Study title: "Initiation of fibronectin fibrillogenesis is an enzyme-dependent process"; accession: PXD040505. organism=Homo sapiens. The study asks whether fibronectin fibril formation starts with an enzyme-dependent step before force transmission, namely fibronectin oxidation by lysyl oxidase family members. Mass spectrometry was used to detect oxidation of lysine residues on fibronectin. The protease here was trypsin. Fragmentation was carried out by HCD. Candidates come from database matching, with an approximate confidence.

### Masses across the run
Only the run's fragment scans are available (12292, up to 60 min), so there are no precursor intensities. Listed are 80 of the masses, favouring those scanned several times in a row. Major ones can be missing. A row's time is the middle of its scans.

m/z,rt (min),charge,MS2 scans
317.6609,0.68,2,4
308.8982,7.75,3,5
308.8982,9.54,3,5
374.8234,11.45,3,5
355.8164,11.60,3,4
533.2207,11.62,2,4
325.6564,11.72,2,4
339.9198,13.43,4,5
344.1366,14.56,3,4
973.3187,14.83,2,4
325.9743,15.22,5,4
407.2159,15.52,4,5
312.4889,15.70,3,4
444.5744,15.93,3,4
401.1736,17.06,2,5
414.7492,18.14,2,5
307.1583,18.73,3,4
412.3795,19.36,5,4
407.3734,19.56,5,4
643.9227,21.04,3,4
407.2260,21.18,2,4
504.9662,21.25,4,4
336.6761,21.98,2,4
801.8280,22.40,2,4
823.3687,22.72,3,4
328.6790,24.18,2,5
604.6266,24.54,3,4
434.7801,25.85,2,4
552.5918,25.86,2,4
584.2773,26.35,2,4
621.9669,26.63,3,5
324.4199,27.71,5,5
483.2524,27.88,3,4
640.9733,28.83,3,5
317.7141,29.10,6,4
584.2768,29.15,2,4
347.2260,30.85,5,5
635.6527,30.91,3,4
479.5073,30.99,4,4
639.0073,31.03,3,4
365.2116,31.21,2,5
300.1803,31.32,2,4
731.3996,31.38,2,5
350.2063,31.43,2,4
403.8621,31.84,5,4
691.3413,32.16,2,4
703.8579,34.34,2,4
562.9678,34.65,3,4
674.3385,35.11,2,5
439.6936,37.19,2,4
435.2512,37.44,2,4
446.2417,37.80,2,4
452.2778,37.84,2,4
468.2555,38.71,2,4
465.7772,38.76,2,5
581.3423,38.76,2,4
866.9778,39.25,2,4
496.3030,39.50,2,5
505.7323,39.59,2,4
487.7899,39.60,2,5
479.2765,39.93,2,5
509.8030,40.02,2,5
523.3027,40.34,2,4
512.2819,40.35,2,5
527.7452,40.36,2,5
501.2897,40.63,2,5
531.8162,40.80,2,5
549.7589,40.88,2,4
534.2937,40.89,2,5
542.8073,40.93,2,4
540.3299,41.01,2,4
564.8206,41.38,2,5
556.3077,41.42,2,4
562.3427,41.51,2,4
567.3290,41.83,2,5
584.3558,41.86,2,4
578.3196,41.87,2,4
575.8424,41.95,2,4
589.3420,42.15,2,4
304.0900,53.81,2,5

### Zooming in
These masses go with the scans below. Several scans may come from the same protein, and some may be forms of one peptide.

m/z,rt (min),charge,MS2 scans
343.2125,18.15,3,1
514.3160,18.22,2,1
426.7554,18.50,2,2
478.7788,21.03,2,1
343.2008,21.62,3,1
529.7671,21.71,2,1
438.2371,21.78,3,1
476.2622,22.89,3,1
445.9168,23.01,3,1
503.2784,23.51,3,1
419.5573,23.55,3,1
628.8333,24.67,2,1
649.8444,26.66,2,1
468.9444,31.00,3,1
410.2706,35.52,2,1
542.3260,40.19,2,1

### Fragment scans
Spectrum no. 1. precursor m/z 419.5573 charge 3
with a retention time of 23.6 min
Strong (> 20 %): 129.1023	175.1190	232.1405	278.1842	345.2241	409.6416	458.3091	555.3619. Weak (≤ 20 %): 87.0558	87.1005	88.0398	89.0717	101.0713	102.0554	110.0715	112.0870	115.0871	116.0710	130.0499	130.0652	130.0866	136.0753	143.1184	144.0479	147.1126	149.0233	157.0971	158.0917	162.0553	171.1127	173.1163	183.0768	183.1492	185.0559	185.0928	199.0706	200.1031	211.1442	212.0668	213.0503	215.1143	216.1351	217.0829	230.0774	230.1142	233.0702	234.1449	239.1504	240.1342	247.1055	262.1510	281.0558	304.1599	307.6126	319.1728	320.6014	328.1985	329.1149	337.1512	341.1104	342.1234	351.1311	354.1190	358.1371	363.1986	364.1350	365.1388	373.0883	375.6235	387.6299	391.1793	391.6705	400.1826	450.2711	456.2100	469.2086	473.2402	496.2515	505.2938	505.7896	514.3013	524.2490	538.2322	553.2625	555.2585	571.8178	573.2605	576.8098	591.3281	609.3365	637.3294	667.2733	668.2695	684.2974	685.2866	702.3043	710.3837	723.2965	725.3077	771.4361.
ID: NN[Deamidated]QKSEPLIGR (toss-up); else N[Deamidated]NQKSEPLIGR (toss-up)
Localization is not certain.
Interpreted peaks under the best match:
* 87.0558 = a1+
* 101.0713 = Q immonium
* 102.0554 = E immonium
* 112.0870 = R-NH3 immonium
* 143.1184 = int. IG-CO
* 158.0917 = y1-NH3+
* 171.1127 = int. IG
* 173.1163 = y3++
* 175.1190 = y1+
* 183.1492 = int. PL-CO
* 199.0706 = int. SE-H2O
* 211.1442 = int. PL
* 212.0668 = b2-H2O+
* 213.0503 = b2-NH3+
* 215.1143 = y2-NH3+
* 216.1351 = int. KS
* 217.0829 = int. SE
* 230.0774 = b2+
* 232.1405 = y2+
* 278.1842 = y5++
* 328.1985 = y3-NH3+
* 341.1104 = b3-NH3+
* 345.2241 = y3+
* 358.1371 = b3+
* 391.1793 = b7-H2O++
* 391.6705 = b7-NH3++
* 400.1826 = b7++
* 450.2711 = y8++
* 458.3091 = y4+
* 469.2086 = b4-NH3+
* 505.2938 = y9-H2O++
* 505.7896 = y9-NH3++
* 514.3013 = y9++
* 555.2585 = b5-H2O+
* 555.3619 = y5+
* 571.8178 = y10++
* 573.2605 = b5+
* 684.2974 = b6-H2O+
* 685.2866 = b6-NH3+
* 702.3043 = b6+
* 771.4361 = y7+

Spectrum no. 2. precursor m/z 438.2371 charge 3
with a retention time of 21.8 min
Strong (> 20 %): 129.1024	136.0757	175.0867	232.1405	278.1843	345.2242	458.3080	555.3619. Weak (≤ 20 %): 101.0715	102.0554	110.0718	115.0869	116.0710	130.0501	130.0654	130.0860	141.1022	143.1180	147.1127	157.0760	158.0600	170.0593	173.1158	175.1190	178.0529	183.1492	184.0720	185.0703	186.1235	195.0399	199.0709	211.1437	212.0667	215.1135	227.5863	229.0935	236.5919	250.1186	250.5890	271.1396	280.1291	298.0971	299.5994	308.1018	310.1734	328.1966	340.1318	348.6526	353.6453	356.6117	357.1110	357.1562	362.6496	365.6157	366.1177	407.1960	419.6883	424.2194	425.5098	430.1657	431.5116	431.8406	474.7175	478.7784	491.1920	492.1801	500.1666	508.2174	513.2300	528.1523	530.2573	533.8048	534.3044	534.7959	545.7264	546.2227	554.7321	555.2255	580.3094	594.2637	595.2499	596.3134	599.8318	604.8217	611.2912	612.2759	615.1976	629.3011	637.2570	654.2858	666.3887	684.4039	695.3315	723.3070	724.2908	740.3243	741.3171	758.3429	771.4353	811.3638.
ID: NNQK[Carbamidomethyl]SEPLIGR (very likely)
Interpreted peaks:
* 101.0715 = Q immonium
* 102.0554 = E immonium
* 173.1158 = y3++
* 175.1190 = y1+
* 183.1492 = int. PL-CO
* 211.1437 = int. PL
* 212.0667 = b2-NH3+
* 215.1135 = y2-NH3+
* 229.0935 = b2+
* 232.1405 = y2+
* 278.1843 = y5++
* 328.1966 = y3-NH3+
* 345.2242 = y3+
* 419.6883 = b7-NH3++
* 458.3080 = y4+
* 478.7784 = y8++
* 530.2573 = int. QK[Carbamidomethyl]SE
* 533.8048 = y9-H2O++
* 555.3619 = y5+
* 599.8318 = y10++
* 611.2912 = b5-H2O+
* 612.2759 = b5-NH3+
* 629.3011 = b5+
* 666.3887 = y6-H2O+
* 684.4039 = y6+
* 741.3171 = b6-NH3+
* 758.3429 = b6+
* 771.4353 = y7+

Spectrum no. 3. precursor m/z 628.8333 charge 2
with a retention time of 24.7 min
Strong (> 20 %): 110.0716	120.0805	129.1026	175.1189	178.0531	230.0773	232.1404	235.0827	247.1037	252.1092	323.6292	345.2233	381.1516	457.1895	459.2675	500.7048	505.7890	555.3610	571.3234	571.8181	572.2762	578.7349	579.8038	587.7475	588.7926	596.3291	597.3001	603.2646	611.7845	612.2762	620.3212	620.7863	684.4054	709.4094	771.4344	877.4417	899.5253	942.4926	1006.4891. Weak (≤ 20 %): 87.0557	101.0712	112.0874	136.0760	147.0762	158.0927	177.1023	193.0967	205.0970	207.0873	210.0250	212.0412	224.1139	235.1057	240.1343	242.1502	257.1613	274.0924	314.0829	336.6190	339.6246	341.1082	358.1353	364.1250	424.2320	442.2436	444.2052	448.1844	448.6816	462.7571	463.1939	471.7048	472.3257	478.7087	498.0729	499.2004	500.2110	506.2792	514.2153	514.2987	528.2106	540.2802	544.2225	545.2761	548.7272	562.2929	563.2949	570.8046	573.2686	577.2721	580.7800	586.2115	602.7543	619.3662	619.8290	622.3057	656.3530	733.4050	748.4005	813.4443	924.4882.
Relative to scan 2, the neutral mass is about 56.04 Da lighter. The peaks in common include scan 2's y1+, y2+, y3+, y5+, y6+ and y7+. Shifted by that mass: scan 2's b5+ to 573.2686.
ID: N[Deamidated]NQKSEPLIGR (toss-up); else NN[Deamidated]QKSEPLIGR (toss-up)
Localization is not certain.
Interpreted peaks under the best match:
* 87.0557 = N immonium
* 101.0712 = Q immonium
* 112.0874 = R-NH3 immonium
* 158.0927 = y1-NH3+
* 175.1189 = y1+
* 230.0773 = b2+
* 232.1404 = y2+
* 341.1082 = b3-NH3+
* 345.2233 = y3+
* 358.1353 = b3+
* 505.7890 = y9-NH3++
* 514.2987 = y9++
* 555.3610 = y5+
* 571.3234 = y10++
* 573.2686 = b5+
* 619.8290 = precursor-H2O++
* 620.3212 = precursor-NH3++
* 684.4054 = y6+
* 771.4344 = y7+
* 899.5253 = y8+

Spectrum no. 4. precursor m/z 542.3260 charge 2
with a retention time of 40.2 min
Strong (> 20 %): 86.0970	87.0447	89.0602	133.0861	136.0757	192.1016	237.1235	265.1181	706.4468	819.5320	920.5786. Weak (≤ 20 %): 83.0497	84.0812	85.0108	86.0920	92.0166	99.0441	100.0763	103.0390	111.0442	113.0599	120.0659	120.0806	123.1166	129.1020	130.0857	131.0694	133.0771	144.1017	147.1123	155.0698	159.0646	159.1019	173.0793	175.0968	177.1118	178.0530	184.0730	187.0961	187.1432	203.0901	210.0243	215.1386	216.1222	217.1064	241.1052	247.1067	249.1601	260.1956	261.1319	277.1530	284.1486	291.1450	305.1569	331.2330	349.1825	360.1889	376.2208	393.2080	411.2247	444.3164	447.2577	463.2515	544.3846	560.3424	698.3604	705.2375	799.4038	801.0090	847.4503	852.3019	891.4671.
ID: YTIYVIALK (near certain)
Interpreted peaks:
* 84.0812 = K-NH3 immonium
* 86.0970 = L/I immonium
* 129.1020 = y1-H2O+
* 130.0857 = y1-NH3+
* 136.0757 = Y immonium
* 147.1123 = y1+
* 187.1432 = int. TI-CO
* 215.1386 = int. TI
* 237.1235 = a2+
* 247.1067 = b2-H2O+
* 249.1601 = int. IY-CO
* 260.1956 = y2+
* 265.1181 = b2+
* 277.1530 = int. IY
* 331.2330 = y3+
* 360.1889 = b3-H2O+
* 376.2208 = int. IYV
* 444.3164 = y4+
* 447.2577 = int. YVIA
* 706.4468 = y6+
* 819.5320 = y7+
* 920.5786 = y8+

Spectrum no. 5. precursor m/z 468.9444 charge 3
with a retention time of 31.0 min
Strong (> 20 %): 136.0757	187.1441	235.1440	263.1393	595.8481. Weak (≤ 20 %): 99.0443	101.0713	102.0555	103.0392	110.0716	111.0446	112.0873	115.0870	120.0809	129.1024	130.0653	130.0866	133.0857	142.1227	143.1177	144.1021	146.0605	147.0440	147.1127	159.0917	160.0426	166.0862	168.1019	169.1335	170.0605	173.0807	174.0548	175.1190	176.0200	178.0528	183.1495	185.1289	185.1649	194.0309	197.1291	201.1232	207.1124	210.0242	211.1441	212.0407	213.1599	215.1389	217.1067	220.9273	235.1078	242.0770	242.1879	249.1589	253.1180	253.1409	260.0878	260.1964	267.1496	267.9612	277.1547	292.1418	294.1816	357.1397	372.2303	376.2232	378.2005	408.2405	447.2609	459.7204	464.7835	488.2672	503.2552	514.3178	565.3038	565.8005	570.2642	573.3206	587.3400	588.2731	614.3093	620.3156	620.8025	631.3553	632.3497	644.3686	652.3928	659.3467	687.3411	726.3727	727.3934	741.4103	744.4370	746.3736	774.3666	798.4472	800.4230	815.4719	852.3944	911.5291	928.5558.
ID: TIYVIALKNNQK (near certain)
Interpreted peaks:
* 101.0713 = Q immonium
* 129.1024 = y1-H2O+
* 130.0866 = y1-NH3+
* 136.0757 = Y immonium
* 147.1127 = y1+
* 185.1289 = int. IA
* 185.1649 = int. VI-CO
* 187.1441 = a2+
* 197.1291 = b2-H2O+
* 213.1599 = int. VI
* 215.1389 = b2+
* 235.1440 = int. YV-CO
* 242.1879 = int. LK
* 249.1589 = int. IY-CO
* 263.1393 = int. YV
* 277.1547 = int. IY
* 376.2232 = int. IYV
* 378.2005 = b3+
* 408.2405 = y7++
* 447.2609 = int. YVIA
* 464.7835 = y8++
* 503.2552 = y4+
* 514.3178 = y9++
* 587.3400 = y10-NH3++
* 595.8481 = y10++
* 631.3553 = y5+
* 652.3928 = y11++
* 744.4370 = y6+
* 798.4472 = y7-NH3+
* 815.4719 = y7+
* 911.5291 = y8-NH3+
* 928.5558 = y8+

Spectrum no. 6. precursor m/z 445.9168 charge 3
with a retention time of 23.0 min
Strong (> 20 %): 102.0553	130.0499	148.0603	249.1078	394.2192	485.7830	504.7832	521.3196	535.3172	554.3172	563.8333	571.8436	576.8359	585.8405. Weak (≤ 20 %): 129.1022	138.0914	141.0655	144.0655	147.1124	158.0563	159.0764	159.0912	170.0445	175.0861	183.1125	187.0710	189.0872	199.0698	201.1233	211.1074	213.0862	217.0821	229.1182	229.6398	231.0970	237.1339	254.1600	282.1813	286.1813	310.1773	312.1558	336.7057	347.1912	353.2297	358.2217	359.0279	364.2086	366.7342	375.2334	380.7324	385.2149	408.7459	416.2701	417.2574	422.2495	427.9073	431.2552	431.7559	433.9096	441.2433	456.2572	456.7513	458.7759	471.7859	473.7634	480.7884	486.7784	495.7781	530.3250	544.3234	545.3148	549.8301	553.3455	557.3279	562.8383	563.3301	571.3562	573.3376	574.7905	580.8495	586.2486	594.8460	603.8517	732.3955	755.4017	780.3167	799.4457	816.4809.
ID: EVVPRPRPGVTE (near certain)
Interpreted peaks:
* 102.0553 = a1+
* 130.0499 = y1-H2O+
* 148.0603 = y1+
* 201.1233 = a2+
* 211.1074 = b2-H2O+
* 229.1182 = b2+
* 231.0970 = y2-H2O+
* 249.1078 = y2+
* 254.1600 = int. PR
* 310.1773 = b3-H2O+
* 353.2297 = int. VPR
* 408.7459 = b7-H2O++
* 456.2572 = y8++
* 485.7830 = b9-H2O++
* 495.7781 = y9-H2O++
* 504.7832 = y9++
* 535.3172 = b10-H2O++
* 544.3234 = b10++
* 545.3148 = y10-H2O++
* 554.3172 = y10++
* 563.3301 = b5-H2O+
* 585.8405 = b11-H2O++
* 594.8460 = b11++
* 603.8517 = y11++
* 755.4017 = y7+
* 816.4809 = b7-H2O+

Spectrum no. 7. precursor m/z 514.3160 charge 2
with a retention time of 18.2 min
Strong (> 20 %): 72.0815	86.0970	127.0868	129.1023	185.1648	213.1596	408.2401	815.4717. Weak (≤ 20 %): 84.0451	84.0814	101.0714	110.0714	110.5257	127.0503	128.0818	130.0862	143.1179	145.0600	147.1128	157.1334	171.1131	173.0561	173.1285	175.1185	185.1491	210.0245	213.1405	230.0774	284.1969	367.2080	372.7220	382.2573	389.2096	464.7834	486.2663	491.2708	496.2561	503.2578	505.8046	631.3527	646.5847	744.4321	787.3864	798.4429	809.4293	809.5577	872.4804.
Relative to scan 5, this peptide measures about 377.19 Da lighter. Recurring here: that scan's y1+, y4+, y5+, y6+, y7+, y7++ and y8++.
ID: VIALKNNQK (near certain)
Interpreted peaks:
* 72.0815 = V immonium
* 84.0451 = Q-NH3 immonium
* 84.0814 = K-NH3 immonium
* 86.0970 = L/I immonium
* 101.0714 = Q immonium
* 129.1023 = y1-H2O+
* 130.0862 = y1-NH3+
* 147.1128 = y1+
* 185.1648 = a2+
* 213.1596 = b2+
* 284.1969 = b3+
* 372.7220 = y6++
* 408.2401 = y7++
* 464.7834 = y8++
* 503.2578 = y4+
* 505.8046 = precursor-NH3++
* 631.3527 = y5+
* 744.4321 = y6+
* 798.4429 = y7-NH3+
* 815.4717 = y7+

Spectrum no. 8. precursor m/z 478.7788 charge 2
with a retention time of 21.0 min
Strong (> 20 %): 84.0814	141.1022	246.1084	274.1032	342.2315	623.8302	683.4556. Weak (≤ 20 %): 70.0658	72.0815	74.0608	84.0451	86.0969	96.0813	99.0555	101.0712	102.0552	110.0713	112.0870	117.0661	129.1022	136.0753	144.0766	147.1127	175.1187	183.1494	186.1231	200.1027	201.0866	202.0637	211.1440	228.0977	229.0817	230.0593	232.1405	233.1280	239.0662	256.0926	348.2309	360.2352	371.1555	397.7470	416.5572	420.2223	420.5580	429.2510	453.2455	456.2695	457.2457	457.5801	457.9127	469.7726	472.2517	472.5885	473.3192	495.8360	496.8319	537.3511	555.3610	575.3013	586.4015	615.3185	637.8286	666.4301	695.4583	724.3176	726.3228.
ID: [Carbamidomethyl]-SEPLIGRK (toss-up); else SE[Carbamidomethyl]PLIGRK (long shot)
Localization is not certain.
Interpreted peaks under the best match:
* 70.0658 = P immonium
* 84.0451 = E-H2O immonium
* 84.0814 = K-NH3 immonium
* 86.0969 = L/I immonium
* 102.0552 = E immonium
* 112.0870 = R-NH3 immonium
* 117.0661 = a1+
* 129.1022 = y1-H2O+
* 147.1127 = y1+
* 183.1494 = int. PL-CO
* 211.1440 = int. PL
* 246.1084 = a2+
* 256.0926 = b2-H2O+
* 274.1032 = b2+
* 342.2315 = y6++
* 360.2352 = y3+
* 371.1555 = b3+
* 397.7470 = y7-H2O++
* 469.7726 = precursor-H2O++
* 473.3192 = y4+
* 537.3511 = int. PLIGR
* 586.4015 = y5+
* 666.4301 = y6-NH3+
* 683.4556 = y6+

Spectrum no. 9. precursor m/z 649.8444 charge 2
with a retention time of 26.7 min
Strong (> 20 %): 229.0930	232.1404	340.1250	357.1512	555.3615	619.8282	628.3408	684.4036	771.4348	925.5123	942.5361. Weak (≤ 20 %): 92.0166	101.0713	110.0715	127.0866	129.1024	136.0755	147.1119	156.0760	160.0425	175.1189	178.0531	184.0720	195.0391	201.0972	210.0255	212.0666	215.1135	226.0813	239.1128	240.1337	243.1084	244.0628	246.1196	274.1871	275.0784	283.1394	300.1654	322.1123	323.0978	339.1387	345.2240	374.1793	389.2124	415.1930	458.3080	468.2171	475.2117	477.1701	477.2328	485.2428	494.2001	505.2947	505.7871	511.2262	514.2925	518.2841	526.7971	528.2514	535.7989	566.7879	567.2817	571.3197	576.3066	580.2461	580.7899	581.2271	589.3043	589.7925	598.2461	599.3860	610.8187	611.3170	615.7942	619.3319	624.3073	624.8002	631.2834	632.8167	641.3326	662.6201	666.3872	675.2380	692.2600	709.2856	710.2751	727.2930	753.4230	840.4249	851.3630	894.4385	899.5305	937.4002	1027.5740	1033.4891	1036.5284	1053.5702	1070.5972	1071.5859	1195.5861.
Compared with scan 2, the neutral mass is about 14.02 Da lighter. The peaks in common include that scan's b2+, y1+, y2+, y3+, y4+, y5+, y6+ and y7+.
ID: NNQK[Carbamyl]SEPLIGR (very likely)
Interpreted peaks:
* 101.0713 = Q immonium
* 175.1189 = y1+
* 201.0972 = a2+
* 212.0666 = b2-NH3+
* 215.1135 = y2-NH3+
* 229.0930 = b2+
* 232.1404 = y2+
* 243.1084 = int. NQ
* 300.1654 = int. QK[Carbamyl]
* 339.1387 = b3-H2O+
* 340.1250 = b3-NH3+
* 345.2240 = y3+
* 357.1512 = b3+
* 458.3080 = y4+
* 511.2262 = b4-NH3+
* 526.7971 = y9-H2O++
* 528.2514 = b4+
* 535.7989 = y9++
* 555.3615 = y5+
* 641.3326 = precursor-NH3++
* 666.3872 = y6-H2O+
* 684.4036 = y6+
* 727.2930 = b6-NH3+
* 753.4230 = y7-H2O+
* 771.4348 = y7+
* 925.5123 = y8-NH3+
* 942.5361 = y8+
* 1053.5702 = y9-NH3+
* 1070.5972 = y9+

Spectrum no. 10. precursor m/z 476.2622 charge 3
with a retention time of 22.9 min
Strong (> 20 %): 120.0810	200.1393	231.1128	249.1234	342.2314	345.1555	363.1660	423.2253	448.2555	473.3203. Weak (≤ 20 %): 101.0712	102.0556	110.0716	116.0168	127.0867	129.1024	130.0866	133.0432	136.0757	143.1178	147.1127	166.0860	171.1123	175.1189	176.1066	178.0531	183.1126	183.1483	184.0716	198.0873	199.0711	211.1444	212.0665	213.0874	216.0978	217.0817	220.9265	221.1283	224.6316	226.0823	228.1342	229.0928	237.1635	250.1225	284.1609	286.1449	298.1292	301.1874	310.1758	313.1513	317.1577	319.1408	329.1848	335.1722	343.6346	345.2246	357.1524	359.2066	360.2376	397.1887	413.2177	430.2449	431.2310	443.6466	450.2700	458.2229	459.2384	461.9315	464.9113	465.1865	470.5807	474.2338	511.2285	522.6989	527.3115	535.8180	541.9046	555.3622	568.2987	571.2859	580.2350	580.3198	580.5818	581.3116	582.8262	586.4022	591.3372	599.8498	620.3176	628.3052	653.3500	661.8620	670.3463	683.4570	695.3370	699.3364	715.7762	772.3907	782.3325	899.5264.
Relative to scan 9, the neutral mass is about 128.09 Da heavier. The peaks in common include scan 9's b2+ and b3+. Moved by the same mass: that scan's y2+ to 360.2376 (y3+ here), y3+ to 473.3203 (y4+ here), y4+ to 586.4022 (y5+ here), y5+ to 683.4570 (y6+ here), y7+ to 899.5264 (y8+ here).
ID: NNQK[Carbamyl]SEPLIGRK (very likely)
Interpreted peaks:
* 101.0712 = Q immonium
* 102.0556 = E immonium
* 129.1024 = y1-H2O+
* 130.0866 = y1-NH3+
* 147.1127 = y1+
* 212.0665 = b2-NH3+
* 229.0928 = b2+
* 237.1635 = y4++
* 342.2314 = y6++
* 357.1524 = b3+
* 360.2376 = y3+
* 450.2700 = y8++
* 473.3203 = y4+
* 511.2285 = b4-NH3+
* 527.3115 = y9-NH3++
* 535.8180 = y9++
* 586.4022 = y5+
* 591.3372 = y10-NH3++
* 599.8498 = y10++
* 683.4570 = y6+
* 899.5264 = y8+

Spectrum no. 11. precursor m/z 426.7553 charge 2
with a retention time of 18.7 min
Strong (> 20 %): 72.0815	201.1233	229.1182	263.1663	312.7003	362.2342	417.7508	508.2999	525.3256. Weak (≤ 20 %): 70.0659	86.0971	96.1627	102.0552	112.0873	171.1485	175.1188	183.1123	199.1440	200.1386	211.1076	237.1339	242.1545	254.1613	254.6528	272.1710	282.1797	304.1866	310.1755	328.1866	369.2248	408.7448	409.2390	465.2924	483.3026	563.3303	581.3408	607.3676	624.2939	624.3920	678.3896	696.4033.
Compared with scan 6, the neutral mass is about 483.23 Da lighter. Shared peaks include scan 6's b2+. Shifted by that mass, divided by the ion's charge: scan 6's y7+ to 272.1710 (y2+ here), y9++ to 263.1663 (y4++ here), y10++ to 312.7003 (y5++ here), y11++ to 362.2342 (y6++ here).
ID: EVVPRPR (very likely)
Interpreted peaks:
* 70.0659 = P immonium
* 72.0815 = V immonium
* 102.0552 = a1+
* 112.0873 = R-NH3 immonium
* 171.1485 = int. VV-CO
* 175.1188 = y1+
* 199.1440 = int. VV
* 201.1233 = a2+
* 211.1076 = b2-H2O+
* 229.1182 = b2+
* 254.1613 = y2-H2O+
* 254.6528 = y4-NH3++
* 263.1663 = y4++
* 272.1710 = y2+
* 304.1866 = y5-NH3++
* 310.1755 = b3-H2O+
* 312.7003 = y5++
* 328.1866 = b3+
* 362.2342 = y6++
* 417.7508 = precursor-H2O++
* 508.2999 = y4-NH3+
* 525.3256 = y4+
* 563.3303 = b5-H2O+
* 581.3408 = b5+
* 607.3676 = y5-NH3+
* 624.3920 = y5+
* 678.3896 = b6+

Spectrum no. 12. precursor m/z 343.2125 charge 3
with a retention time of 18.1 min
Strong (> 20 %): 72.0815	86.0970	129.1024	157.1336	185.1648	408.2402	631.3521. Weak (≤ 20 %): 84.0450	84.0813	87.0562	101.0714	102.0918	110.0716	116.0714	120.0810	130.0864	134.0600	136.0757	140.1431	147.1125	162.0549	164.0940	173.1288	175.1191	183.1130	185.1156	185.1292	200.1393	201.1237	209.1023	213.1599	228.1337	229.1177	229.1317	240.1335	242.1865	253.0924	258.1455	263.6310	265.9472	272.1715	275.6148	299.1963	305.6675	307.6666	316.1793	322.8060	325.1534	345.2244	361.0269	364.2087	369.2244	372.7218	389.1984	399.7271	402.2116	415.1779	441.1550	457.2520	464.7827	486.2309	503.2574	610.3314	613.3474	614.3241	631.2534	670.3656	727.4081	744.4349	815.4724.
The same neutral mass as scan 7, in a different charge state and at about the same time. Shared peaks include that scan's y1+, y4+, y5+, y6+, y6++, y7+, y7++ and y8++.
ID: VIALKNNQK (near certain)
Interpreted peaks:
* 72.0815 = V immonium
* 84.0450 = Q-NH3 immonium
* 84.0813 = K-NH3 immonium
* 86.0970 = L/I immonium
* 87.0562 = N immonium
* 101.0714 = Q immonium
* 129.1024 = y1-H2O+
* 130.0864 = y1-NH3+
* 147.1125 = y1+
* 157.1336 = int. IA-CO
* 185.1292 = int. IA
* 185.1648 = a2+
* 213.1599 = b2+
* 242.1865 = int. LK
* 258.1455 = y2-NH3+
* 307.6666 = y5-NH3++
* 316.1793 = y5++
* 364.2087 = y6-NH3++
* 372.7218 = y6++
* 399.7271 = y7-NH3++
* 408.2402 = y7++
* 464.7827 = y8++
* 486.2309 = y4-NH3+
* 503.2574 = y4+
* 614.3241 = y5-NH3+
* 631.3521 = y5+
* 727.4081 = y6-NH3+
* 744.4349 = y6+
* 815.4724 = y7+

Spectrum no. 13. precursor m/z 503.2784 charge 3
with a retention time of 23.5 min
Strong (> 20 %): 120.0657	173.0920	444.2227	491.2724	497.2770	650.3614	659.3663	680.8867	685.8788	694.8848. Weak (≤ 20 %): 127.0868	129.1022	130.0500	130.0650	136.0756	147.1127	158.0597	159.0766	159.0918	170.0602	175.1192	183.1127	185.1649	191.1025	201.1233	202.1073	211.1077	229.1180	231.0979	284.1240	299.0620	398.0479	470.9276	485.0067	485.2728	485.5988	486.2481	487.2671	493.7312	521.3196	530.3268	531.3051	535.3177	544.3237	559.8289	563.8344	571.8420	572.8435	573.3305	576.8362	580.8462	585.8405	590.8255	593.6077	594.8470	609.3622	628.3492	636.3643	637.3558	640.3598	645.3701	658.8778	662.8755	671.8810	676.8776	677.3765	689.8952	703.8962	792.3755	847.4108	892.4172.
Against scan 6, the neutral mass is about 172.08 Da heavier. The peaks in common include scan 6's b2+, b10++ and b11++. Moved by the same mass, divided by the ion's charge: scan 6's y9++ to 590.8255 (y11++ here), y10++ to 640.3598 (y12++ here), y11++ to 689.8952 (y13++ here).
ID: EVVPRPRPGVTEAT (near certain)
Interpreted peaks:
* 120.0657 = y1+
* 173.0920 = y2-H2O+
* 191.1025 = y2+
* 201.1233 = a2+
* 211.1077 = b2-H2O+
* 229.1180 = b2+
* 231.0979 = int. TE
* 497.2770 = precursor-H2O+++
* 535.3177 = b10-H2O++
* 544.3237 = b10++
* 585.8405 = b11-H2O++
* 590.8255 = y11++
* 594.8470 = b11++
* 640.3598 = y12++
* 650.3614 = b12-H2O++
* 659.3663 = b12++
* 680.8867 = y13-H2O++
* 685.8788 = b13-H2O++
* 689.8952 = y13++
* 694.8848 = b13++

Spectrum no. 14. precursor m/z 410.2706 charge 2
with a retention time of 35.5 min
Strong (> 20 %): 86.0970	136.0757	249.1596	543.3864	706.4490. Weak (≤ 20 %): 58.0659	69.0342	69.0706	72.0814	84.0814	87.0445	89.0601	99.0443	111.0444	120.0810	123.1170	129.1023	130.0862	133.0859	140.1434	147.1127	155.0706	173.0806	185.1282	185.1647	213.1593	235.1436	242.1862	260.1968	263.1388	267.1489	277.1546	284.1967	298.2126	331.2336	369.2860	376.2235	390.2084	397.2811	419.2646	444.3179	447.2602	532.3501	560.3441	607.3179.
Relative to scan 4, the neutral mass is about 264.11 Da lighter. Shared peaks include scan 4's y1+, y2+, y3+, y4+ and y6+.
ID: IYVIALK (near certain)
Interpreted peaks:
* 72.0814 = V immonium
* 84.0814 = K-NH3 immonium
* 86.0970 = L/I immonium
* 129.1023 = y1-H2O+
* 130.0862 = y1-NH3+
* 136.0757 = Y immonium
* 147.1127 = y1+
* 185.1282 = int. IA
* 185.1647 = int. VI-CO
* 213.1593 = int. VI
* 235.1436 = int. YV-CO
* 242.1862 = y2-H2O+
* 249.1596 = a2+
* 260.1968 = y2+
* 263.1388 = int. YV
* 277.1546 = b2+
* 284.1967 = int. VIA
* 298.2126 = int. IAL
* 331.2336 = y3+
* 376.2235 = b3+
* 397.2811 = int. VIAL
* 444.3179 = y4+
* 447.2602 = int. YVIA
* 532.3501 = a5+
* 543.3864 = y5+
* 560.3441 = b5+
* 706.4490 = y6+

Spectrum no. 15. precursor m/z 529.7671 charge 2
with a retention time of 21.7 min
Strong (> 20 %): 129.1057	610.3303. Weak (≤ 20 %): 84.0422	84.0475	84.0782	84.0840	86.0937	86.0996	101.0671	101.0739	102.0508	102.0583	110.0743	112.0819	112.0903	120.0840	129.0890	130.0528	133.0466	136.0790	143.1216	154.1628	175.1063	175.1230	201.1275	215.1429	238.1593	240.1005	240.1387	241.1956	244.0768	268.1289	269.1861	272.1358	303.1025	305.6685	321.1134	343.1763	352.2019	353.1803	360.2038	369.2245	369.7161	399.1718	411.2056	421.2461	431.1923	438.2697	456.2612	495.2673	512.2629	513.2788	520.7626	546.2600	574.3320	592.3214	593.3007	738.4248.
ID: [Formyl]-YEKPGSPPR (very likely)
Interpreted peaks:
* 305.6685 = y6++
* 352.2019 = y3-NH3+
* 369.2245 = y3+
* 369.7161 = y7++
* 431.1923 = b3-H2O+
* 456.2612 = y4+
* 495.2673 = y5-H2O+
* 513.2788 = y5+
* 520.7626 = precursor-H2O++
* 546.2600 = b4+
* 592.3214 = y6-H2O+
* 593.3007 = y6-NH3+
* 610.3303 = y6+
* 738.4248 = y7+

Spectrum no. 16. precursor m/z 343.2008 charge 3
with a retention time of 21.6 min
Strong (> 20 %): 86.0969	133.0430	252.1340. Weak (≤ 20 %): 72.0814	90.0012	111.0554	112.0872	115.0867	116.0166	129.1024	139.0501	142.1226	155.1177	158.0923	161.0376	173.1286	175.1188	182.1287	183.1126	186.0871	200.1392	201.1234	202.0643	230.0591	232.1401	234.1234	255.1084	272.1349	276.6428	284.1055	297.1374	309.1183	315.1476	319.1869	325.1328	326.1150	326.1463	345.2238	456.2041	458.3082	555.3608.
Relative to scan 2, this peptide measures about 285.11 Da lighter. Recurring here: scan 2's y1+, y2+, y3+, y4+ and y5+.
ID: QKSEPLIGR (very likely)
Interpreted peaks:
* 86.0969 = L/I immonium
* 112.0872 = R-NH3 immonium
* 158.0923 = y1-NH3+
* 175.1188 = y1+
* 232.1401 = y2+
* 276.6428 = b5-H2O++
* 345.2238 = y3+
* 456.2041 = b4-NH3+
* 458.3082 = y4+
* 555.3608 = y5+

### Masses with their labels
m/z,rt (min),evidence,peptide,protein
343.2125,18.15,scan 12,VIALKNNQK,FN1
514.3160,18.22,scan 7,VIALKNNQK,FN1
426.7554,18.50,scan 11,EVVPRPR,FN1
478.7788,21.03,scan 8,[Carbamidomethyl]-SEPLIGRK (uncertain),"FN1, if the peptide is right"
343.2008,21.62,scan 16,QKSEPLIGR,FN1
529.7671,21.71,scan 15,[Formyl]-YEKPGSPPR,FN1
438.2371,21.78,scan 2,NNQK[Carbamidomethyl]SEPLIGR,FN1
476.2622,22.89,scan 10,NNQK[Carbamyl]SEPLIGRK,FN1
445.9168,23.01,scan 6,EVVPRPRPGVTE,FN1
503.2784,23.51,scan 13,EVVPRPRPGVTEAT,FN1
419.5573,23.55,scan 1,NN[Deamidated]QKSEPLIGR (site uncertain),FN1
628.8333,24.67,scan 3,N[Deamidated]NQKSEPLIGR (site uncertain),FN1
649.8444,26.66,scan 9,NNQK[Carbamyl]SEPLIGR,FN1
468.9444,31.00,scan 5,TIYVIALKNNQK,FN1
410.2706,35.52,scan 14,IYVIALK,FN1
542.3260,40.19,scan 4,YTIYVIALK,FN1

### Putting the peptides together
- Scans 1, 2, 3, 4, 5, 6, 7, 9, 10, 11, 12, 13, 14, 15 and 16: 11 peptides of Fibronectin (FN1, P02751). These scans cover residues 2028-2050 and 2060-2080 of its 2477 residues. Scan 8 may belong here too.